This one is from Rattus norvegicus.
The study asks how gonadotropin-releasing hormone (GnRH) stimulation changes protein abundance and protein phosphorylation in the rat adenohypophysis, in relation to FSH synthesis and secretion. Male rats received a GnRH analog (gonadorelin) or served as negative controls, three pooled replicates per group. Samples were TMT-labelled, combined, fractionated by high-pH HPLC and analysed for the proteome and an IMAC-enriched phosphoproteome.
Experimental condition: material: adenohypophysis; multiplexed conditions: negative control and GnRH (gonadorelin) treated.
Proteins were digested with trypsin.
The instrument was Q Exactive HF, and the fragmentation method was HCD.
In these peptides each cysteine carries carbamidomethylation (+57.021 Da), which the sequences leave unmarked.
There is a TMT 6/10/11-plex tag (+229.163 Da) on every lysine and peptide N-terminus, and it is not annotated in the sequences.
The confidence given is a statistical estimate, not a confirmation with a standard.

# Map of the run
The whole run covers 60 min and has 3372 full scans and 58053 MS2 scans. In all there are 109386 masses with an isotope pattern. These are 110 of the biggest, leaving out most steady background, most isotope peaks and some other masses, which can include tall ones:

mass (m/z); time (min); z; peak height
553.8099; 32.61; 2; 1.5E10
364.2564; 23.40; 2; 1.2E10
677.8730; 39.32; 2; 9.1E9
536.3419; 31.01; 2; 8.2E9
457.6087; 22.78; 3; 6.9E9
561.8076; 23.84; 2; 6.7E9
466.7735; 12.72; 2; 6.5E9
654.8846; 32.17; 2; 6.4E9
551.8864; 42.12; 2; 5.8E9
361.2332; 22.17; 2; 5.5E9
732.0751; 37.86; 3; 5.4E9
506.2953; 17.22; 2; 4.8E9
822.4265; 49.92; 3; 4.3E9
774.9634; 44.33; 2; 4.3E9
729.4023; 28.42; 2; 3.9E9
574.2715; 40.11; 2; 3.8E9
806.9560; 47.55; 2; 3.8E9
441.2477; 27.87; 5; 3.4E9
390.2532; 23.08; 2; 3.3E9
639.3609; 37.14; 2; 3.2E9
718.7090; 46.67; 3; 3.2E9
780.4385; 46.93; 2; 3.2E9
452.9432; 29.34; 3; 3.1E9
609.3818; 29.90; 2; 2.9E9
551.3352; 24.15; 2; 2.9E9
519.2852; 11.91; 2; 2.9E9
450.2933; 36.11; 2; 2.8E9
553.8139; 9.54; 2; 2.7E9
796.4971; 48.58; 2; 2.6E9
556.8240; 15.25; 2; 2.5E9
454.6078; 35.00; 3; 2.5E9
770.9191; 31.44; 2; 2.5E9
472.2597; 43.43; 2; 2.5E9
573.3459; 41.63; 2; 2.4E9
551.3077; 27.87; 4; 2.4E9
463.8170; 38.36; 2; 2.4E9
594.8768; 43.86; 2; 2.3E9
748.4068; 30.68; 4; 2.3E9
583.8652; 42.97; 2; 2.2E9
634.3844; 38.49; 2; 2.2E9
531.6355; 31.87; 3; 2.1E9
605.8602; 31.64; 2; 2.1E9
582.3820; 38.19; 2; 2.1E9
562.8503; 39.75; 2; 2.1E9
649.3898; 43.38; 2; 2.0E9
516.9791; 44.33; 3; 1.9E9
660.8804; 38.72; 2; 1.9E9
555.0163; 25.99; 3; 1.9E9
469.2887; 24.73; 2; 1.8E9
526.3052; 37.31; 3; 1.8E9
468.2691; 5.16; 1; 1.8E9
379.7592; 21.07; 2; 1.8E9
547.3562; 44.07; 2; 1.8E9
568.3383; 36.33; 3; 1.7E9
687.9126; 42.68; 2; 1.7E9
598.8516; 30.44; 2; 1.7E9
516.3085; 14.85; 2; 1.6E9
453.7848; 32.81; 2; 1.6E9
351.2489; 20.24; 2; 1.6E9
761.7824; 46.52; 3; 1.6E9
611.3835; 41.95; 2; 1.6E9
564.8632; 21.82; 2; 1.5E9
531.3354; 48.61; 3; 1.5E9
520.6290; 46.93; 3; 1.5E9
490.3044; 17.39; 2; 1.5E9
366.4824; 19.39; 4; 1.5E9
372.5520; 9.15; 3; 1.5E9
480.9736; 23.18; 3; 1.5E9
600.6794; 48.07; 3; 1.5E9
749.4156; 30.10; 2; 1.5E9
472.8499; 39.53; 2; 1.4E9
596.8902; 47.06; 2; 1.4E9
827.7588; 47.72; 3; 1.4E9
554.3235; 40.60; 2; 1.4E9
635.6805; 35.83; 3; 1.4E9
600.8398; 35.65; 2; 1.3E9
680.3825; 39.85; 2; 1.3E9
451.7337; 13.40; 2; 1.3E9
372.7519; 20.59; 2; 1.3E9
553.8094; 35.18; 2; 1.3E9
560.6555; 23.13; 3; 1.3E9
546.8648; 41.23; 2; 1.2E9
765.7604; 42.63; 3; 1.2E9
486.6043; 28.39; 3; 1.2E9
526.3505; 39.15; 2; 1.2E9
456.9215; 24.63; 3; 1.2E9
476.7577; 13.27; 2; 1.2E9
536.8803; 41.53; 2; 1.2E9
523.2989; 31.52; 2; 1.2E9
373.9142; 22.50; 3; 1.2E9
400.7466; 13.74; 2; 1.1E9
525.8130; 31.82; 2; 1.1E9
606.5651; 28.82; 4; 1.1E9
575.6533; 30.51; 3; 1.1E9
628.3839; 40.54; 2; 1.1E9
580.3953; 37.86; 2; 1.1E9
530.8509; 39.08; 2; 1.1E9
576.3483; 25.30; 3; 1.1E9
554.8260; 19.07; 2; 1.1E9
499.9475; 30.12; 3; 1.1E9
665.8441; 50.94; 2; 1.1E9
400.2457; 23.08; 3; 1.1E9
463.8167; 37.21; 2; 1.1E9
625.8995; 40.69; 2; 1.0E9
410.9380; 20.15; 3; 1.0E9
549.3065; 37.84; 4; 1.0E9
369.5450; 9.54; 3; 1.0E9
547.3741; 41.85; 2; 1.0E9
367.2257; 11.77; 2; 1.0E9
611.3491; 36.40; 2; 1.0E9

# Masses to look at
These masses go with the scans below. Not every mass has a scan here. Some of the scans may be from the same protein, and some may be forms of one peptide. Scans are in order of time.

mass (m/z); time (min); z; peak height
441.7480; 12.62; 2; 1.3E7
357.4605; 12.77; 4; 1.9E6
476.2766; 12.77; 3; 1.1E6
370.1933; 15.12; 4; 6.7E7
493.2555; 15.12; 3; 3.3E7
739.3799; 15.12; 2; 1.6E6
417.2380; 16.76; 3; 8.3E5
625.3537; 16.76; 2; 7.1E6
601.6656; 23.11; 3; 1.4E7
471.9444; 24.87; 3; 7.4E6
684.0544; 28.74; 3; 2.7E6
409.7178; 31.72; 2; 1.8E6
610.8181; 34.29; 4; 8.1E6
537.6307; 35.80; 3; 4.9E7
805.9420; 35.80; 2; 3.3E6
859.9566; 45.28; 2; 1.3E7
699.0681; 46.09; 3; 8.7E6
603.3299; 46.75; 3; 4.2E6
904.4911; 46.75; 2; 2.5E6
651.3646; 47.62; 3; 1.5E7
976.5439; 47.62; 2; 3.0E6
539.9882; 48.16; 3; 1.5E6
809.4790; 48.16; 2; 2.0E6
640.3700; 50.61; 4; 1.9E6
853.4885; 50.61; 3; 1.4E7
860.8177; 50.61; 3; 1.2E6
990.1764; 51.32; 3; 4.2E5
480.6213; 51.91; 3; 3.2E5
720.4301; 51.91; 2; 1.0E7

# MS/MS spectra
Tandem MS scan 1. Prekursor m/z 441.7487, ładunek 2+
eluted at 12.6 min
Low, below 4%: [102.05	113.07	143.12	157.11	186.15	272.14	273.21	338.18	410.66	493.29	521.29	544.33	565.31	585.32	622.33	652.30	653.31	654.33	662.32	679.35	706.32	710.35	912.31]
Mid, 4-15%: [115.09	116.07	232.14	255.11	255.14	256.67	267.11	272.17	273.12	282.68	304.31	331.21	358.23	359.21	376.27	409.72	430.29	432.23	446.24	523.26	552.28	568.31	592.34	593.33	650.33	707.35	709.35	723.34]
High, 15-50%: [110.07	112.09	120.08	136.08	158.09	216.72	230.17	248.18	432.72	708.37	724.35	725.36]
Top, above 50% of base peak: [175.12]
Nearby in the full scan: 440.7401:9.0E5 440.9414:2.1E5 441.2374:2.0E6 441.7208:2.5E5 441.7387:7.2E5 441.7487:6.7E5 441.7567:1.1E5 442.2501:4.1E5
Labelled peaks: nothing assigned
Hits: no peptide assigned

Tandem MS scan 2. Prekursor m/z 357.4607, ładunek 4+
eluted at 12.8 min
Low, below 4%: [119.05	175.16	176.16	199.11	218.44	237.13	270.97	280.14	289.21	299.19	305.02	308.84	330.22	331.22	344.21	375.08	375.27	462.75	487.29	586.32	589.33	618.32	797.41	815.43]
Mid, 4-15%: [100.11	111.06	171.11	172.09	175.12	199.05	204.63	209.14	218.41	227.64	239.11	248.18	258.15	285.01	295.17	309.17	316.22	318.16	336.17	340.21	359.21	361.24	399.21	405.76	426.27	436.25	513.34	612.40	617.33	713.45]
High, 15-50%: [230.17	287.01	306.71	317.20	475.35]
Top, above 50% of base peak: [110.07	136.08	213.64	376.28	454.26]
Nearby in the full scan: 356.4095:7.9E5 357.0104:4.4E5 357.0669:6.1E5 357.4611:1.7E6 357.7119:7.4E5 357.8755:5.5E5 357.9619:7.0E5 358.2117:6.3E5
Labelled peaks: {"imm Y": 136.08, "imm H": 110.07, "y1+": 376.28, "b2+": 454.26, "y2+": 475.35, "intact tag": 230.17, "y3++": 306.71, "b1+": 317.20, "y5++": 405.76, "a2+": 426.27, "b3+": 617.33, "b2++": 227.64, "y3+": 612.40, "b2-H2O+": 436.25, "int(TH)": 239.11, "b3++": 309.17, "int(HV-CO)": 209.14, "b5-H2O++": 399.21, "y4+": 713.45, "int(PTH)": 336.17, "int(PTH-H2O)": 318.16, "int(PT-CO)": 171.11, "b5+": 815.43, "a1+": 289.21, "int(HV)": 237.13, "b5-H2O+": 797.41, "int(PT)": 199.11, "a3+": 589.33, "y6++": 487.29}
Hits:
- SHYPTHVK (high, 99%)
From: DOP1 leucine zipper like protein A (Dop1a, D4A0Y2)

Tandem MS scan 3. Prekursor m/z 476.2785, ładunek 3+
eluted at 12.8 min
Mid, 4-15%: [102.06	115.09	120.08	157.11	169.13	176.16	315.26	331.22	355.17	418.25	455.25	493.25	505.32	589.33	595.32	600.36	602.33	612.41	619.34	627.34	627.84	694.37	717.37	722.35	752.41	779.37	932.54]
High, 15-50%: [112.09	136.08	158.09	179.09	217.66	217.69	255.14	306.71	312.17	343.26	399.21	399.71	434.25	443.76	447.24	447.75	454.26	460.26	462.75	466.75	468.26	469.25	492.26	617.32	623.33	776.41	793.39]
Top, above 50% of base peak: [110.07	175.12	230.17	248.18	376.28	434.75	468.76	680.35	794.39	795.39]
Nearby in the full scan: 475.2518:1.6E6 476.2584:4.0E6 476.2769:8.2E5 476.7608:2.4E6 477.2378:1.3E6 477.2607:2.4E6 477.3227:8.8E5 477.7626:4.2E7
Same neutral mass as scan 2, at another charge and at about the same time. Recurring here: scan 2's b2+, b3+, y1+, y3+ and y3++.
Labelled peaks: {"imm H": 110.07, "intact tag": 230.17, "y1+": 376.28, "b2+": 454.26, "imm Y": 136.08, "b3+": 617.32, "y3++": 306.71, "b5-H2O++": 399.21, "y3+": 612.41, "a3+": 589.33}
Hits:
- SHYPTHVK (medium, 75%)
From: DOP1 leucine zipper like protein A (Dop1a, D4A0Y2), if the peptide is right

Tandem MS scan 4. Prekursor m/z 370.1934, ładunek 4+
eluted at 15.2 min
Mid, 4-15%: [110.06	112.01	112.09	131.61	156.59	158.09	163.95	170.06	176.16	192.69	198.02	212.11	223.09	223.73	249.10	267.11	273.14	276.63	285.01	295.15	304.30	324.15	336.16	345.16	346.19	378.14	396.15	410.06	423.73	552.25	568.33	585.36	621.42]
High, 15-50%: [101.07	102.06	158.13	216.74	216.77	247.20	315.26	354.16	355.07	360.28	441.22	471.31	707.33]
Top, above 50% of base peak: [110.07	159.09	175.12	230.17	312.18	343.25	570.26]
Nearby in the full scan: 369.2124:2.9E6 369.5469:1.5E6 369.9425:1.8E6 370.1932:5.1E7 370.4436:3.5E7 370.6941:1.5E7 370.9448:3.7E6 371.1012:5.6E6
Labelled peaks: {"imm H": 110.07, "imm W": 159.09, "y1+": 175.12, "intact tag": 230.17, "b1+": 343.25, "y4+": 570.26, "y2+": 312.18, "y5++": 354.16, "a1+": 315.26, "b2+": 471.31, "y5+": 707.33, "y3+": 441.22, "imm Q": 101.07, "imm E": 102.06, "y3-H2O++": 212.11, "int(HE)": 267.11, "int(WH)": 324.15, "y2++": 156.59, "b3-NH3+": 568.33, "int(HE-H2O)": 249.10, "int(HEE)": 396.15, "y4-H2O+": 552.25, "y4-H2O++": 276.63, "y1-NH3+": 158.09, "int(HEE-H2O)": 378.14, "b3+": 585.36, "imm R-NH3": 112.09, "y2-NH3+": 295.15, "y5-H2O++": 345.16}
Hits:
- IQNWHEEHR (high, 99%)
From: Radixin (Rdx, Q5PQK5)

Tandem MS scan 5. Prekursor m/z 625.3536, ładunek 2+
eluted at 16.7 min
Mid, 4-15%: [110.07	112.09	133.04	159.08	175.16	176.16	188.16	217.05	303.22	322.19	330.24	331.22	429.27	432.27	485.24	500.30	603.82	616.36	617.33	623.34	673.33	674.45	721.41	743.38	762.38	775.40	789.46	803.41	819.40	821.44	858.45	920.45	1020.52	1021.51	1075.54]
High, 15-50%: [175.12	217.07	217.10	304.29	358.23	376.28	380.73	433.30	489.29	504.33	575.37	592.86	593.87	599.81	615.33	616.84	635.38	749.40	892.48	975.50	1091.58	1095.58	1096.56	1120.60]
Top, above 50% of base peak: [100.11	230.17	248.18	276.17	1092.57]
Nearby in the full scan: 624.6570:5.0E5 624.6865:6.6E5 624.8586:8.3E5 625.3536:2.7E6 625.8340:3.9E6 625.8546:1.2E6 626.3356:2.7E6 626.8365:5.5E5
Labelled peaks: {"intact tag": 230.17, "b4+": 615.33, "b1+": 358.23, "y3+": 635.38, "y1+": 376.28, "y6+": 892.48, "prec-NH3++": 616.84, "y5+": 821.44, "b2+": 429.27, "a1+": 330.24, "prec-H2O++": 616.36, "b3+": 500.30, "b5+": 743.38}
Hits:
- QAADQMK (high, 99%)
From: Radixin (Rdx, Q5PQK5)
Probable second peptide in the scan: TTGPYPETR, 2+, precursor 625.83. Ions: y1+ 175.12, y2+ 276.17, b3+ 489.29, b5+ 749.40, y6+ 762.38, y7+ 819.40, y8+ 920.45, b7+ 975.50

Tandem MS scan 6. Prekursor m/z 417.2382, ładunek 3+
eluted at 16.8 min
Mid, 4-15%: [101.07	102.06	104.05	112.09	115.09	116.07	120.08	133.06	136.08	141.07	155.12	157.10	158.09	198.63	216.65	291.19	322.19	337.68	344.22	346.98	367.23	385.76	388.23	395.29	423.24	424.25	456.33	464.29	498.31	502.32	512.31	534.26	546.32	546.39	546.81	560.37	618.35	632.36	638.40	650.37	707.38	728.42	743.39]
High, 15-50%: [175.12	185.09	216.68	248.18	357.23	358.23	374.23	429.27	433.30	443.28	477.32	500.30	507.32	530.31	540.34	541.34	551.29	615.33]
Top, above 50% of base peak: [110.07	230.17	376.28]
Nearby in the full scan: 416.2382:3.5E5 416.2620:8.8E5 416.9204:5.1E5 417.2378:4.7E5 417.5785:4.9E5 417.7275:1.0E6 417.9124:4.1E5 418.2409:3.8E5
Same neutral mass as scan 5, at another charge and at about the same time. The peaks in common include that scan's b1+, b2+, b3+, b4+, b5+ and y1+.
Labelled peaks: {"y1+": 376.28, "intact tag": 230.17, "b2+": 429.27, "y2+": 507.32, "b3+": 500.30, "b1+": 358.23, "b4+": 615.33, "imm Q": 101.07, "y3-NH3+": 618.35, "imm M": 104.05, "b5+": 743.39}
Hits:
- QAADQMK (high, 98%)
From: Radixin (Rdx, Q5PQK5)

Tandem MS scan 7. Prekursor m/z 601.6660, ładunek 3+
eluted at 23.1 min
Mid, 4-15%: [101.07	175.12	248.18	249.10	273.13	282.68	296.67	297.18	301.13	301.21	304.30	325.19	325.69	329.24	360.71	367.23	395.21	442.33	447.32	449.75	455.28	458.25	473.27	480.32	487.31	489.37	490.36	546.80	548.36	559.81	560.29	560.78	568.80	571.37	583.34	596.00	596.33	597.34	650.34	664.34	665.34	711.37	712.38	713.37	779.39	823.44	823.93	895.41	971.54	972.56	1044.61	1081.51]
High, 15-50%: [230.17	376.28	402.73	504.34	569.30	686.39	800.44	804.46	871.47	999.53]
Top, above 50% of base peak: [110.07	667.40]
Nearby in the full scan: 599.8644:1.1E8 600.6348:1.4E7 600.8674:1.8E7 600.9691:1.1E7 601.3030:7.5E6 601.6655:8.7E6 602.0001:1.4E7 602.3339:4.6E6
Labelled peaks: {"imm H": 110.07, "y3+": 667.40, "y2+": 504.34, "y1+": 376.28, "b7+": 999.53, "intact tag": 230.17, "b4+": 686.39, "b5+": 800.44, "y4++": 402.73, "b6+": 871.47, "y4+": 804.46, "imm Q": 101.07, "b8++": 568.80, "y3-NH3++": 325.69, "y2-NH3+": 487.31, "b3+": 571.37, "b1+": 329.24, "a7+": 971.54, "b2+": 442.33, "b9++": 650.34, "b8-NH3++": 560.29, "int(HY)": 301.13, "y5-NH3++": 458.25, "prec-NH3+++": 596.00}
Hits:
- VIEDNAQHYQK (high, 99%)
From: GRIP and coiled-coil domain-containing protein 2 (Gcc2, D3ZZL9)

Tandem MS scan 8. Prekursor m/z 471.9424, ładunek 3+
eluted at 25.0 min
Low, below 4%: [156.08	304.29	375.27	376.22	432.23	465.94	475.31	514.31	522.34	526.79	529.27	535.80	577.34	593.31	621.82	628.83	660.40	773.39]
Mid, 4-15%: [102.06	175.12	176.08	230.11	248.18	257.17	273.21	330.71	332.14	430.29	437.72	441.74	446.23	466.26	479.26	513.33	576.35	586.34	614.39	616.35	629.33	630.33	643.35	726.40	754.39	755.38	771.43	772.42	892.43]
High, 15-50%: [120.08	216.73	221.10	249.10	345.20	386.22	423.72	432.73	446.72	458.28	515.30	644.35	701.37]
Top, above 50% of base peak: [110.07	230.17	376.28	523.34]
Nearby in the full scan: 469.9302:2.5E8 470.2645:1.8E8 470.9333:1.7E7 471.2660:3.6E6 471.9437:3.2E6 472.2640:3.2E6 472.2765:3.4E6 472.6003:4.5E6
Labelled peaks: {"imm H": 110.07, "y1+": 376.28, "intact tag": 230.17, "b1+": 345.20, "b2+": 458.28, "b4+": 701.37, "y2+": 513.33, "y2++": 257.17, "b3+": 586.34, "a2+": 430.29, "y3+": 614.39, "prec-H2O+++": 465.94}
Hits:
- DLQDVTHK (high, 99%)
From: DOP1 leucine zipper like protein A (Dop1a, D4A0Y2)

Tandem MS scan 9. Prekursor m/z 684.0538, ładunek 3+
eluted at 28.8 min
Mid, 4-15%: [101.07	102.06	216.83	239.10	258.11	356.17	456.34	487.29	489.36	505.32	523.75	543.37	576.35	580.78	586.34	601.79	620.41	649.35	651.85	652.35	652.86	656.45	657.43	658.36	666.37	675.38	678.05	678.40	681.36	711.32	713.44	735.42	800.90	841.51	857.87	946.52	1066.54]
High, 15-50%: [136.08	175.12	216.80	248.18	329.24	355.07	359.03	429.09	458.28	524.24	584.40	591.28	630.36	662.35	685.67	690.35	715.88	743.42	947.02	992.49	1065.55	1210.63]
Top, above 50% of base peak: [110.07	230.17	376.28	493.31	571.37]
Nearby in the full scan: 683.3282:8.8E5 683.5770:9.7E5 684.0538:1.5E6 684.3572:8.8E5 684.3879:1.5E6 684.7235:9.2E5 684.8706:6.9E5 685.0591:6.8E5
Labelled peaks: {"y1+": 376.28, "intact tag": 230.17, "b5++": 493.31, "y8+": 1065.55, "b10++": 715.88, "y3+": 620.41, "prec-H2O+++": 678.05, "b2-NH3+": 657.43, "y4+": 735.42, "y2+": 489.36, "b2-H2O+": 656.45, "b9++": 658.36}
Hits:
- SKPVDGGTDDMIK (fairly high, 90%)
From: GRIP and coiled-coil domain-containing protein 2 (Gcc2, D3ZZL9)

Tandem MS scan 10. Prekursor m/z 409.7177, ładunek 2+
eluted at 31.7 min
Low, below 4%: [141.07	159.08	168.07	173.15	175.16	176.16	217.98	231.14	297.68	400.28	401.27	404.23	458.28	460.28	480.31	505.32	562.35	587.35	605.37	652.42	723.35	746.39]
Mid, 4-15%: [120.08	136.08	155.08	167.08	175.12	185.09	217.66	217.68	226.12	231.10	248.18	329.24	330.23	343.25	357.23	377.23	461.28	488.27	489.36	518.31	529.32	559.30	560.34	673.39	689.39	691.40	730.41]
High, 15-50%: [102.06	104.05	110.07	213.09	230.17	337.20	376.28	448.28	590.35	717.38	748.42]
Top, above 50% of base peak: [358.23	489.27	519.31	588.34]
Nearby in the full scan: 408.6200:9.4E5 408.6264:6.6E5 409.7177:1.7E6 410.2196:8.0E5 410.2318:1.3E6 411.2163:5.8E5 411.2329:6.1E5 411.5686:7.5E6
Labelled peaks: nothing assigned
Hits: no reliable match

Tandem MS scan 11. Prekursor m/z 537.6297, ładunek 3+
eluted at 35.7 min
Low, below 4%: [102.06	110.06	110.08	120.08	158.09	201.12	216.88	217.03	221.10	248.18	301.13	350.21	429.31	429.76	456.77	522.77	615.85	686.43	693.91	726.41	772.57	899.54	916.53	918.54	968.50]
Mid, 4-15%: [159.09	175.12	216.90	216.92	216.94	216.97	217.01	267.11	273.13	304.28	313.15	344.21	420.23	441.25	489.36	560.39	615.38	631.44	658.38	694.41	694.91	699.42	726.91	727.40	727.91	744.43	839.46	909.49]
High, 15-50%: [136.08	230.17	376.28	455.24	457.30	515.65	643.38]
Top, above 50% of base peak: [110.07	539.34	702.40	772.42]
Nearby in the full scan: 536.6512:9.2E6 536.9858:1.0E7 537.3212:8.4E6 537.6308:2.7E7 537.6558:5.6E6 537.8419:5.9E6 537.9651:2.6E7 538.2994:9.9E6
Labelled peaks: {"imm H": 110.07, "y2+": 539.34, "b4+": 772.42, "y3+": 702.40, "y1+": 376.28, "intact tag": 230.17, "b5++": 455.24, "b2+": 457.30, "b3+": 643.38, "imm Y": 136.08, "imm W": 159.09, "y4++": 420.23, "b1+": 344.21, "a4+": 744.43, "y4+": 839.46, "a3+": 615.38, "b5+": 909.49, "int(HY-CO)": 273.13, "int(EH)": 267.11, "imm E": 102.06, "int(HY)": 301.13, "y5+": 968.50}
Hits:
- NLWEHYYK (high, 99%)
From: ADP-ribosylation factor-like protein 6 (Arl6, A0ABK0LT77)

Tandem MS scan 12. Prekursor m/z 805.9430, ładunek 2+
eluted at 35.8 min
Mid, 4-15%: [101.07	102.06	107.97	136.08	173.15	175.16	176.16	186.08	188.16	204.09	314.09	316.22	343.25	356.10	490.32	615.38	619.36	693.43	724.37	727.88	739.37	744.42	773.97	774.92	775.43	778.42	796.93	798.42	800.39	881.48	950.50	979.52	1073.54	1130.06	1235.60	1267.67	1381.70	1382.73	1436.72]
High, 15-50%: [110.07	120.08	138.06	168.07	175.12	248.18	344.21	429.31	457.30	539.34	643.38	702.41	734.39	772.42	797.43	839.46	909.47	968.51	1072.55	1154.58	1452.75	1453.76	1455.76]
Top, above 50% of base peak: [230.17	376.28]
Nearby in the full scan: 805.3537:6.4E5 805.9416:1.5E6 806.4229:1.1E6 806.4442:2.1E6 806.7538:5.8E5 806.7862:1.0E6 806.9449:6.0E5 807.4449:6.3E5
The same neutral mass as scan 11, at another charge and at about the same time. Recurring here: scan 11's b3+, b4+, b5+, y1+, y2+, y3+, y4+ and y5+.
Labelled peaks: {"intact tag": 230.17, "y1+": 376.28, "b2+": 457.30, "y2+": 539.34, "y4+": 839.46, "b4+": 772.42, "b1+": 344.21, "y3+": 702.41, "b5+": 909.47, "imm H": 110.07, "b3+": 643.38, "prec-NH3++": 797.43, "y5+": 968.51, "y6+": 1154.58, "b6+": 1072.55, "a2+": 429.31, "prec-H2O++": 796.93, "b7+": 1235.60, "imm Y": 136.08, "y5-H2O+": 950.50, "a1+": 316.22, "y7+": 1267.67, "a3+": 615.38, "imm E": 102.06}
Hits:
- NLWEHYYK (high, 99%)
From: ADP-ribosylation factor-like protein 6 (Arl6, A0ABK0LT77)

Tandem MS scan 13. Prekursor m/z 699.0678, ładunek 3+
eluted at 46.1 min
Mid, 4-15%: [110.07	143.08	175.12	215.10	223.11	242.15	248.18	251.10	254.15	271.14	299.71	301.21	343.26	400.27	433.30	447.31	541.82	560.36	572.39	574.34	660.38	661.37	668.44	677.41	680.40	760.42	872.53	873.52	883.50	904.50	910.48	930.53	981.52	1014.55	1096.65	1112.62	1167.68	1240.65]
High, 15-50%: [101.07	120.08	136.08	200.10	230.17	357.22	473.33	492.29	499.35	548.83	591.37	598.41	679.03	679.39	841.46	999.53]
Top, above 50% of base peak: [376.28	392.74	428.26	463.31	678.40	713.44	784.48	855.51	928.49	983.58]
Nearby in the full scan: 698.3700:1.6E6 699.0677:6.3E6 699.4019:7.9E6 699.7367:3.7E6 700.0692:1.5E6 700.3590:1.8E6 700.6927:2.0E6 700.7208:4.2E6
Labelled peaks: {"y4+": 678.40, "b5+": 713.44, "y2+": 463.31, "b6+": 784.48, "y1+": 376.28, "y6+": 928.49, "b8+": 983.58, "b7+": 855.51, "intact tag": 230.17, "y3+": 591.37, "y5+": 841.46, "y7+": 999.53, "imm Y": 136.08, "b3+": 499.35, "imm Q": 101.07, "int(AQ)": 200.10, "b4+": 598.41, "b2+": 400.27, "y4-NH3+": 661.37, "int(VN(+0.98))": 215.10, "y8+": 1112.62, "b9+": 1096.65, "int(SY-CO)": 223.11, "y7-H2O+": 981.52, "b1+": 301.21, "y3-NH3+": 574.34, "int(AAQ)": 271.14, "y6-H2O+": 910.48, "int(QL)": 242.15, "int(AA)": 143.08, "int(SY)": 251.10}
Hits:
- AVVVN(+0.98)AAQLASYSQSK (high, 99%)
From: Mitochondrial 2-oxoglutarate/malate carrier protein (Slc25a11, P97700)

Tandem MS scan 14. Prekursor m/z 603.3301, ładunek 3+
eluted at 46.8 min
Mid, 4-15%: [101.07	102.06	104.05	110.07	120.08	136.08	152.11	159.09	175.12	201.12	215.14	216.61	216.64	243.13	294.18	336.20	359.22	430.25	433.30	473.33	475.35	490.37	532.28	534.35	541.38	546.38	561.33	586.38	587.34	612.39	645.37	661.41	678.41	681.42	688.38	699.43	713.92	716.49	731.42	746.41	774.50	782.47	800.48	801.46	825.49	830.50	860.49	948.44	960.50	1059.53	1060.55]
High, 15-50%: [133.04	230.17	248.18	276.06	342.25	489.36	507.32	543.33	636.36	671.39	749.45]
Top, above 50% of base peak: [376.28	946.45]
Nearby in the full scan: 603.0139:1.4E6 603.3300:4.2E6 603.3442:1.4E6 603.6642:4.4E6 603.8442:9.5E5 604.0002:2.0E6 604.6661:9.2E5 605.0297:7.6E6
Labelled peaks: {"y1+": 376.28, "b6+": 946.45, "y2+": 507.32, "intact tag": 230.17, "y3+": 636.36, "b4+": 671.39, "b3+": 543.33, "y4+": 749.45, "int(CD)": 276.06, "imm C(cam)": 133.04, "imm M": 104.05, "b7+": 1059.53, "b2+": 430.25, "imm Q": 101.07, "int(LE)": 243.13, "imm E": 102.06, "int(LE-CO)": 215.14, "b1+": 359.22}
Hits:
- EALQCDILEMK (high, 99%)
From: GRIP and coiled-coil domain-containing protein 2 (Gcc2, D3ZZL9)

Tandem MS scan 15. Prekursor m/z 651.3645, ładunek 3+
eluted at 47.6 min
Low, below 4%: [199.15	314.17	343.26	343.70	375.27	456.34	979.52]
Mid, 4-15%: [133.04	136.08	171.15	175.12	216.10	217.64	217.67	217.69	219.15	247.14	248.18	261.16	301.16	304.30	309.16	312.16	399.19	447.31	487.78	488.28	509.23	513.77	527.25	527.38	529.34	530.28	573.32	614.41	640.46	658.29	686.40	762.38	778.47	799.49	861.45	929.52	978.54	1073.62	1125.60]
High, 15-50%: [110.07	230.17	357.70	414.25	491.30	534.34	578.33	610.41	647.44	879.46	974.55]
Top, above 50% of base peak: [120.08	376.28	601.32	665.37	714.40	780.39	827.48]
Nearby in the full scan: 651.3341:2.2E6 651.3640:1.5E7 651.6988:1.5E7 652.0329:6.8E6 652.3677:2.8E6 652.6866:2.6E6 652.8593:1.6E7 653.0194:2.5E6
Labelled peaks: {"b5+": 714.40, "imm F": 120.08, "b6+": 827.48, "y5+": 780.39, "y1+": 376.28, "b4+": 601.32, "y4+": 665.37, "y6+": 879.46, "b7+": 974.55, "y3+": 578.33, "y2+": 491.30, "intact tag": 230.17, "int(FV-CO)": 219.15, "b3+": 530.28, "y7+": 978.54, "int(FV)": 247.14, "b8+": 1073.62, "y6-H2O+": 861.45, "y8+": 1125.60, "y5-H2O+": 762.38, "int(IF)": 261.16, "a5+": 686.40, "a4+": 573.32, "int(VV-CO)": 171.15, "a6+": 799.49, "int(VVD)": 314.17, "int(VV)": 199.15}
Hits:
- DGQAIIFVVDSSDK (high, 99%)
From: ADP-ribosylation factor-like protein 6 (Arl6, A0ABK0LT77)

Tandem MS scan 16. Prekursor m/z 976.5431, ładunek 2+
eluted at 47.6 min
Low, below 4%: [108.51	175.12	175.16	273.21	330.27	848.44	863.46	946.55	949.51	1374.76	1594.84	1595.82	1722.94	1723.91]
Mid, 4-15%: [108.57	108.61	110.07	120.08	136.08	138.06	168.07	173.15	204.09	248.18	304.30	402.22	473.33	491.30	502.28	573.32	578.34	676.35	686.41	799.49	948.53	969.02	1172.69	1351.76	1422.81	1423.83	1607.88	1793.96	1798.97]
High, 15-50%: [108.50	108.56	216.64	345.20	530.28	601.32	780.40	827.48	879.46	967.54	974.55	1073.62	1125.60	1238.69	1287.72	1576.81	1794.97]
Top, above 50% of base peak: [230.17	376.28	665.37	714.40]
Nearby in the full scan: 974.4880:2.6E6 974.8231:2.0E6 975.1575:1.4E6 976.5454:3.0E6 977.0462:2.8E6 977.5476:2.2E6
The same neutral mass as scan 15, at another charge and at about the same time. Recurring here: that scan's b8+, y1+, y2+, y3+, y4+, y5+, y6+ and y8+.
Labelled peaks: {"y1+": 376.28, "b5+": 714.40, "y4+": 665.37, "intact tag": 230.17, "b6+": 827.48, "b4+": 601.32, "y8+": 1125.60, "y9+": 1238.69, "b3+": 530.28, "y6+": 879.46, "b7+": 974.55, "b10+": 1287.72, "b1+": 345.20, "y5+": 780.40, "b8+": 1073.62, "prec-H2O++": 967.54, "b13+": 1576.81, "a5+": 686.41, "b9+": 1172.69, "y10+": 1351.76, "y3+": 578.34, "a4+": 573.32, "y2+": 491.30, "y11+ iso1": 1423.83, "y13+": 1607.88, "y11+": 1422.81, "imm F": 120.08, "b2+": 402.22, "a3+": 502.28, "a6+": 799.49, "b11+": 1374.76}
Hits:
- DGQAIIFVVDSSDK (high, 99%)
From: ADP-ribosylation factor-like protein 6 (Arl6, A0ABK0LT77)

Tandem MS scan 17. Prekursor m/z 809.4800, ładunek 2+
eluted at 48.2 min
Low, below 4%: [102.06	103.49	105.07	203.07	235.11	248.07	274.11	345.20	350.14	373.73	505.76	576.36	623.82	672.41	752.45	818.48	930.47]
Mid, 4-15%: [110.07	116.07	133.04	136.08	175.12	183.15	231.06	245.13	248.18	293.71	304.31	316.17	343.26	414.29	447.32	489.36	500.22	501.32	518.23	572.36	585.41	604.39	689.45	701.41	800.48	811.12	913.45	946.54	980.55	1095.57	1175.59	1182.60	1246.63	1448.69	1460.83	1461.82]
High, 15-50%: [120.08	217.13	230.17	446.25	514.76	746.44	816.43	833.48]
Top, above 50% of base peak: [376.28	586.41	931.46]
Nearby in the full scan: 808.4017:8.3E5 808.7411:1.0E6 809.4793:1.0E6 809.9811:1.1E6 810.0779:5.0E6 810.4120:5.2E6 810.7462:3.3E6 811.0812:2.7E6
Labelled peaks: {"y1+": 376.28, "intact tag": 230.17, "b2+": 446.25, "b5+": 800.48, "y4+": 689.45, "y2+": 447.32, "y6+": 946.54, "imm E": 102.06, "b4+": 672.41, "y5+": 818.48, "b1+": 345.20, "y3+": 576.36}
Hits:
- DTLLQELEAK (high, 99%)
From: GRIP and coiled-coil domain-containing protein 2 (Gcc2, D3ZZL9)

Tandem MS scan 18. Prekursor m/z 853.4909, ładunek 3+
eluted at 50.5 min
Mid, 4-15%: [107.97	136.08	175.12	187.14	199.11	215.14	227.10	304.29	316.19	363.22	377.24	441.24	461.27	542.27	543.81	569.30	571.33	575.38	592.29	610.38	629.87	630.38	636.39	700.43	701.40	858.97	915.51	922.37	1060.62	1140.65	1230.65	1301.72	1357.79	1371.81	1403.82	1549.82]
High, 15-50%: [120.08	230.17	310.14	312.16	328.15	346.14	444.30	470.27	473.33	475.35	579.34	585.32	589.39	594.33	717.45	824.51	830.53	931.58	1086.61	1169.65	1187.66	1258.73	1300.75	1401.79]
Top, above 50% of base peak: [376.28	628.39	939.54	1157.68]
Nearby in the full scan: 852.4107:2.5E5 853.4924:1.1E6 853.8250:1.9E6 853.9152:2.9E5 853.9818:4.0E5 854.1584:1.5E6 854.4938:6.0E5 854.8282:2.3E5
Labelled peaks: {"y8+": 1157.68, "y1+": 376.28, "b7+": 939.54, "b4+": 628.39, "imm F": 120.08, "y3+": 589.39, "y4+": 717.45, "b6+": 824.51, "y9+": 1258.73, "int(PVD)": 312.16, "b9-H2O+": 1169.65, "b11+": 1401.79, "y8++": 579.34, "b2+": 444.30, "intact tag": 230.17, "y2+": 475.35, "b9+": 1187.66, "y6+": 931.58, "b10+": 1300.75, "y5+": 830.53, "b8+": 1086.61, "int(TPE)": 328.15, "int(TPE-H2O)": 310.14, "int(TI)": 215.14, "int(PE)": 227.10, "y8-NH3+": 1140.65, "y9++": 629.87, "b4-H2O+": 610.38, "y4-NH3+": 700.43, "y7+": 1060.62, "y10+": 1371.81, "int(TIT)": 316.19, "int(TI-CO)": 187.14, "int(PETLQ)": 569.30, "y13-H2O++": 858.97, "int(ITPE)": 441.24, "int(TP)": 199.11}
Hits:
- LTPSPVDFTITPETLQNVK (high, 99%)
From: Vacuolar protein sorting-associated protein 26C (Vps26c, A0A8I6A9V7)

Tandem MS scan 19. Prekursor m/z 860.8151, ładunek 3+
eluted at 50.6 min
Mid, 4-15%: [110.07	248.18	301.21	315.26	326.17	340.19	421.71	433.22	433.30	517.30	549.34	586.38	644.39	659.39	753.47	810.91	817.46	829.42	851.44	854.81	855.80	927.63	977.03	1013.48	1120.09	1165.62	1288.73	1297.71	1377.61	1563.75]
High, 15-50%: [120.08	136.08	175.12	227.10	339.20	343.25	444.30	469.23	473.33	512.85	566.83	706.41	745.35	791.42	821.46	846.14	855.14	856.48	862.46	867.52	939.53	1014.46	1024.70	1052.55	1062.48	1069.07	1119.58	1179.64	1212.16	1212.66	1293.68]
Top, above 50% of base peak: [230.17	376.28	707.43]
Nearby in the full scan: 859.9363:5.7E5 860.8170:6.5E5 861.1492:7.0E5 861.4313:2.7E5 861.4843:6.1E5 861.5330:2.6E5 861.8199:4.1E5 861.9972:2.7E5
Labelled peaks: nothing assigned
Hits: not identified

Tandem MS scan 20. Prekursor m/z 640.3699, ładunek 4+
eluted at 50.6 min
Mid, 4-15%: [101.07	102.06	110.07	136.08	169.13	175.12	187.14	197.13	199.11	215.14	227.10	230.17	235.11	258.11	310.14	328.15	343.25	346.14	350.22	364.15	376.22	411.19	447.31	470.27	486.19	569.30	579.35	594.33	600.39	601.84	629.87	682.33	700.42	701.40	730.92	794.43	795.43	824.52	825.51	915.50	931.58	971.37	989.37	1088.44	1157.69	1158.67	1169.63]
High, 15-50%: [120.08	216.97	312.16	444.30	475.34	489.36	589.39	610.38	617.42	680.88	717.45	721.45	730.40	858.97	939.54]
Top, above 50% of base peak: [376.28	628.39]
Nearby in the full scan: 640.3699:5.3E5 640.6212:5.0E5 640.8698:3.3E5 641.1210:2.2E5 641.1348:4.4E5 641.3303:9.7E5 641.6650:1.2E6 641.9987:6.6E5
The same neutral mass as scan 18, at another charge and at about the same time. The peaks in common include scan 18's b7+, y1+, y2+, y3+, y4+, y6+, y8++ and y9++.
Labelled peaks: {"y1+": 376.28, "b4+": 628.39, "y3+": 589.39, "imm F": 120.08, "b7+": 939.54, "y2+": 475.34, "b4-H2O+": 610.38, "y13-H2O++": 858.97, "int(PVD)": 312.16, "y4+": 717.45, "b2+": 444.30, "b6+": 824.52, "int(PE)": 227.10, "intact tag": 230.17, "y8++": 579.35, "int(TPE-H2O)": 310.14, "int(TI)": 215.14, "int(TPE)": 328.15, "imm Q": 101.07, "a4+": 600.39, "int(TP)": 199.11, "int(PV-CO)": 169.13, "y9++": 629.87, "int(TI-CO)": 187.14, "b1+": 343.25, "y4-NH3+": 700.42, "int(PV)": 197.13, "int(PETLQ)": 569.30, "y6+": 931.58, "b9-H2O+": 1169.63, "imm E": 102.06}
Hits:
- LTPSPVDFTITPETLQNVK (high, 99%)
From: Vacuolar protein sorting-associated protein 26C (Vps26c, A0A8I6A9V7)

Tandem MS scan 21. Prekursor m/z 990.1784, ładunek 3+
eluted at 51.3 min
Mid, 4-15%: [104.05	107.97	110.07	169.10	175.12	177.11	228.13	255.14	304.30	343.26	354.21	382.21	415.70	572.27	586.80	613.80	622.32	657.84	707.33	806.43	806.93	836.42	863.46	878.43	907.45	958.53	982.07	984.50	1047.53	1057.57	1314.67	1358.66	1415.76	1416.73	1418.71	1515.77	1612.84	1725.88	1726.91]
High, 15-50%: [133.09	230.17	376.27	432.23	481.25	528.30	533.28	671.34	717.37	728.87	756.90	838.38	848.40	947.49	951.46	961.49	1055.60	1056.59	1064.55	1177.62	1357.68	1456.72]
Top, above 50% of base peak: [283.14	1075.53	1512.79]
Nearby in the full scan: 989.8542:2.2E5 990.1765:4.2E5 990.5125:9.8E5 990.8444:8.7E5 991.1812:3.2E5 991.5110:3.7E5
Labelled peaks: {"y12+": 1512.79, "b8+": 1075.53, "int(NPA)": 283.14, "b6+": 848.40, "y8+": 1064.55, "b7+": 961.49, "y9+": 1177.62, "b2+": 432.23, "y6+": 838.38, "y12++": 756.90, "y7+": 951.46, "intact tag": 230.17, "b3+": 533.28, "b11+": 1357.68, "b5+": 717.37, "b12+": 1456.72, "y16++": 947.49, "int(PANV)": 382.21, "int(PA)": 169.10, "y1+": 175.12, "imm H": 110.07, "y5+": 707.33, "prec-NH3+++": 984.50, "y10+": 1314.67, "y14+": 1725.88, "imm M": 104.05, "int(LN)": 228.13, "y10++": 657.84, "y13++ iso1": 806.93, "b18-NH3++": 1057.57, "y8-NH3+": 1047.53, "y13++": 806.43, "y14++": 863.46}
Hits:
- SDTPSMLNPANVPTHLLLMCCVLR (high, 99%)
From: Family with sequence similarity 120 member C (Fam120c, A0A8I6A052)

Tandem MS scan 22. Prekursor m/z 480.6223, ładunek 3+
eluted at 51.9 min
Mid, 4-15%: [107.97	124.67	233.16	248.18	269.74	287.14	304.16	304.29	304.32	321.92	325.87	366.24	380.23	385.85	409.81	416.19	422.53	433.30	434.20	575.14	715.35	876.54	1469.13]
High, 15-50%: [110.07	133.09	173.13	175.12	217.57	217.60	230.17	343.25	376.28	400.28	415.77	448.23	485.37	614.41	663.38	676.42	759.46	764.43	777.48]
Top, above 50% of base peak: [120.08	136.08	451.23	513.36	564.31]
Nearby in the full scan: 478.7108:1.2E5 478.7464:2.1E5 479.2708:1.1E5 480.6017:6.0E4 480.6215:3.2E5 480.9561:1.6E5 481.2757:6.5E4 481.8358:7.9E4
Labelled peaks: {"imm Y": 136.08, "y4+": 564.31, "b3+": 513.36, "y3+": 451.23, "imm F": 120.08, "y1+": 175.12, "b4+": 676.42, "b2+": 400.28, "y5+": 663.38, "b5+": 777.48, "b5-H2O+": 759.46, "intact tag": 230.17, "y6+": 764.43, "a3+": 485.37, "b1+": 343.25, "y2+": 304.16, "y3-NH3+": 434.20, "b6+": 876.54, "y2-NH3+": 287.14}
Hits:
- LGIYTVLFER (high, 99%)
From: Mitochondrial 2-oxoglutarate/malate carrier protein (Slc25a11, P97700)

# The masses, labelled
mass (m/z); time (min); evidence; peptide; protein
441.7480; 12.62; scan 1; unlabelled; -
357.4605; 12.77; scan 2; SHYPTHVK; Dop1a
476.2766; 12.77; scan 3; SHYPTHVK (uncertain); Dop1a, if the peptide is right
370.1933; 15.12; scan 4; IQNWHEEHR; Rdx
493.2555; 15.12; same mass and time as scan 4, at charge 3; IQNWHEEHR; Rdx
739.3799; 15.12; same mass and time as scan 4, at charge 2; IQNWHEEHR; Rdx
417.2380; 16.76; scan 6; QAADQMK; Rdx
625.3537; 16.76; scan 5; QAADQMK; Rdx
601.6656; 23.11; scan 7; VIEDNAQHYQK; Gcc2
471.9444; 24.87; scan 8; DLQDVTHK; Dop1a
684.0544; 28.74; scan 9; SKPVDGGTDDMIK; Gcc2
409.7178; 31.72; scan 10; unlabelled; -
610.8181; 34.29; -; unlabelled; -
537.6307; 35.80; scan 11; NLWEHYYK; Arl6
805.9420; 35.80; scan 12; NLWEHYYK; Arl6
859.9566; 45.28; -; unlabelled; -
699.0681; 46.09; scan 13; AVVVN(+0.98)AAQLASYSQSK; Slc25a11
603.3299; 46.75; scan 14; EALQCDILEMK; Gcc2
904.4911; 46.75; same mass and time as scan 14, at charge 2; EALQCDILEMK; Gcc2
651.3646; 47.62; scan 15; DGQAIIFVVDSSDK; Arl6
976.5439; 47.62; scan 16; DGQAIIFVVDSSDK; Arl6
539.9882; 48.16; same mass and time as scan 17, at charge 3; DTLLQELEAK; Gcc2
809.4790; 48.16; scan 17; DTLLQELEAK; Gcc2
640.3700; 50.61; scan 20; LTPSPVDFTITPETLQNVK; Vps26c
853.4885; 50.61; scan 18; LTPSPVDFTITPETLQNVK; Vps26c
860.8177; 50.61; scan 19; unlabelled; -
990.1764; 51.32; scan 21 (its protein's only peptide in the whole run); SDTPSMLNPANVPTHLLLMCCVLR; Fam120c (rests on one peptide)
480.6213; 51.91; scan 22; LGIYTVLFER; Slc25a11
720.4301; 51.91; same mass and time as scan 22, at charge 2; LGIYTVLFER; Slc25a11

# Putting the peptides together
- Scans 2 and 8: 2 peptides of DOP1 leucine zipper like protein A (Dop1a, D4A0Y2). These scans cover residues 1453-1460 and 1953-1960 of its 2469 residues. Scan 3 may belong here too.
- Scans 4, 5 and 6: 2 peptides of Radixin (Rdx, Q5PQK5). These scans cover residues 213-221 and 447-453 of its 645 residues.
- Scans 7, 9, 14 and 17: 4 peptides of GRIP and coiled-coil domain-containing protein 2 (Gcc2, D3ZZL9). These scans cover residues 59-71, 221-231, 573-582 and 845-855 of its 1679 residues.
- Scans 11, 12, 15 and 16: 2 peptides of ADP-ribosylation factor-like protein 6 (Arl6, A0ABK0LT77). These scans cover residues 107-128 of its 215 residues.
- Scans 13 and 22: 2 peptides of Mitochondrial 2-oxoglutarate/malate carrier protein (Slc25a11, P97700). These scans cover residues 99-108 and 191-206 of its 314 residues.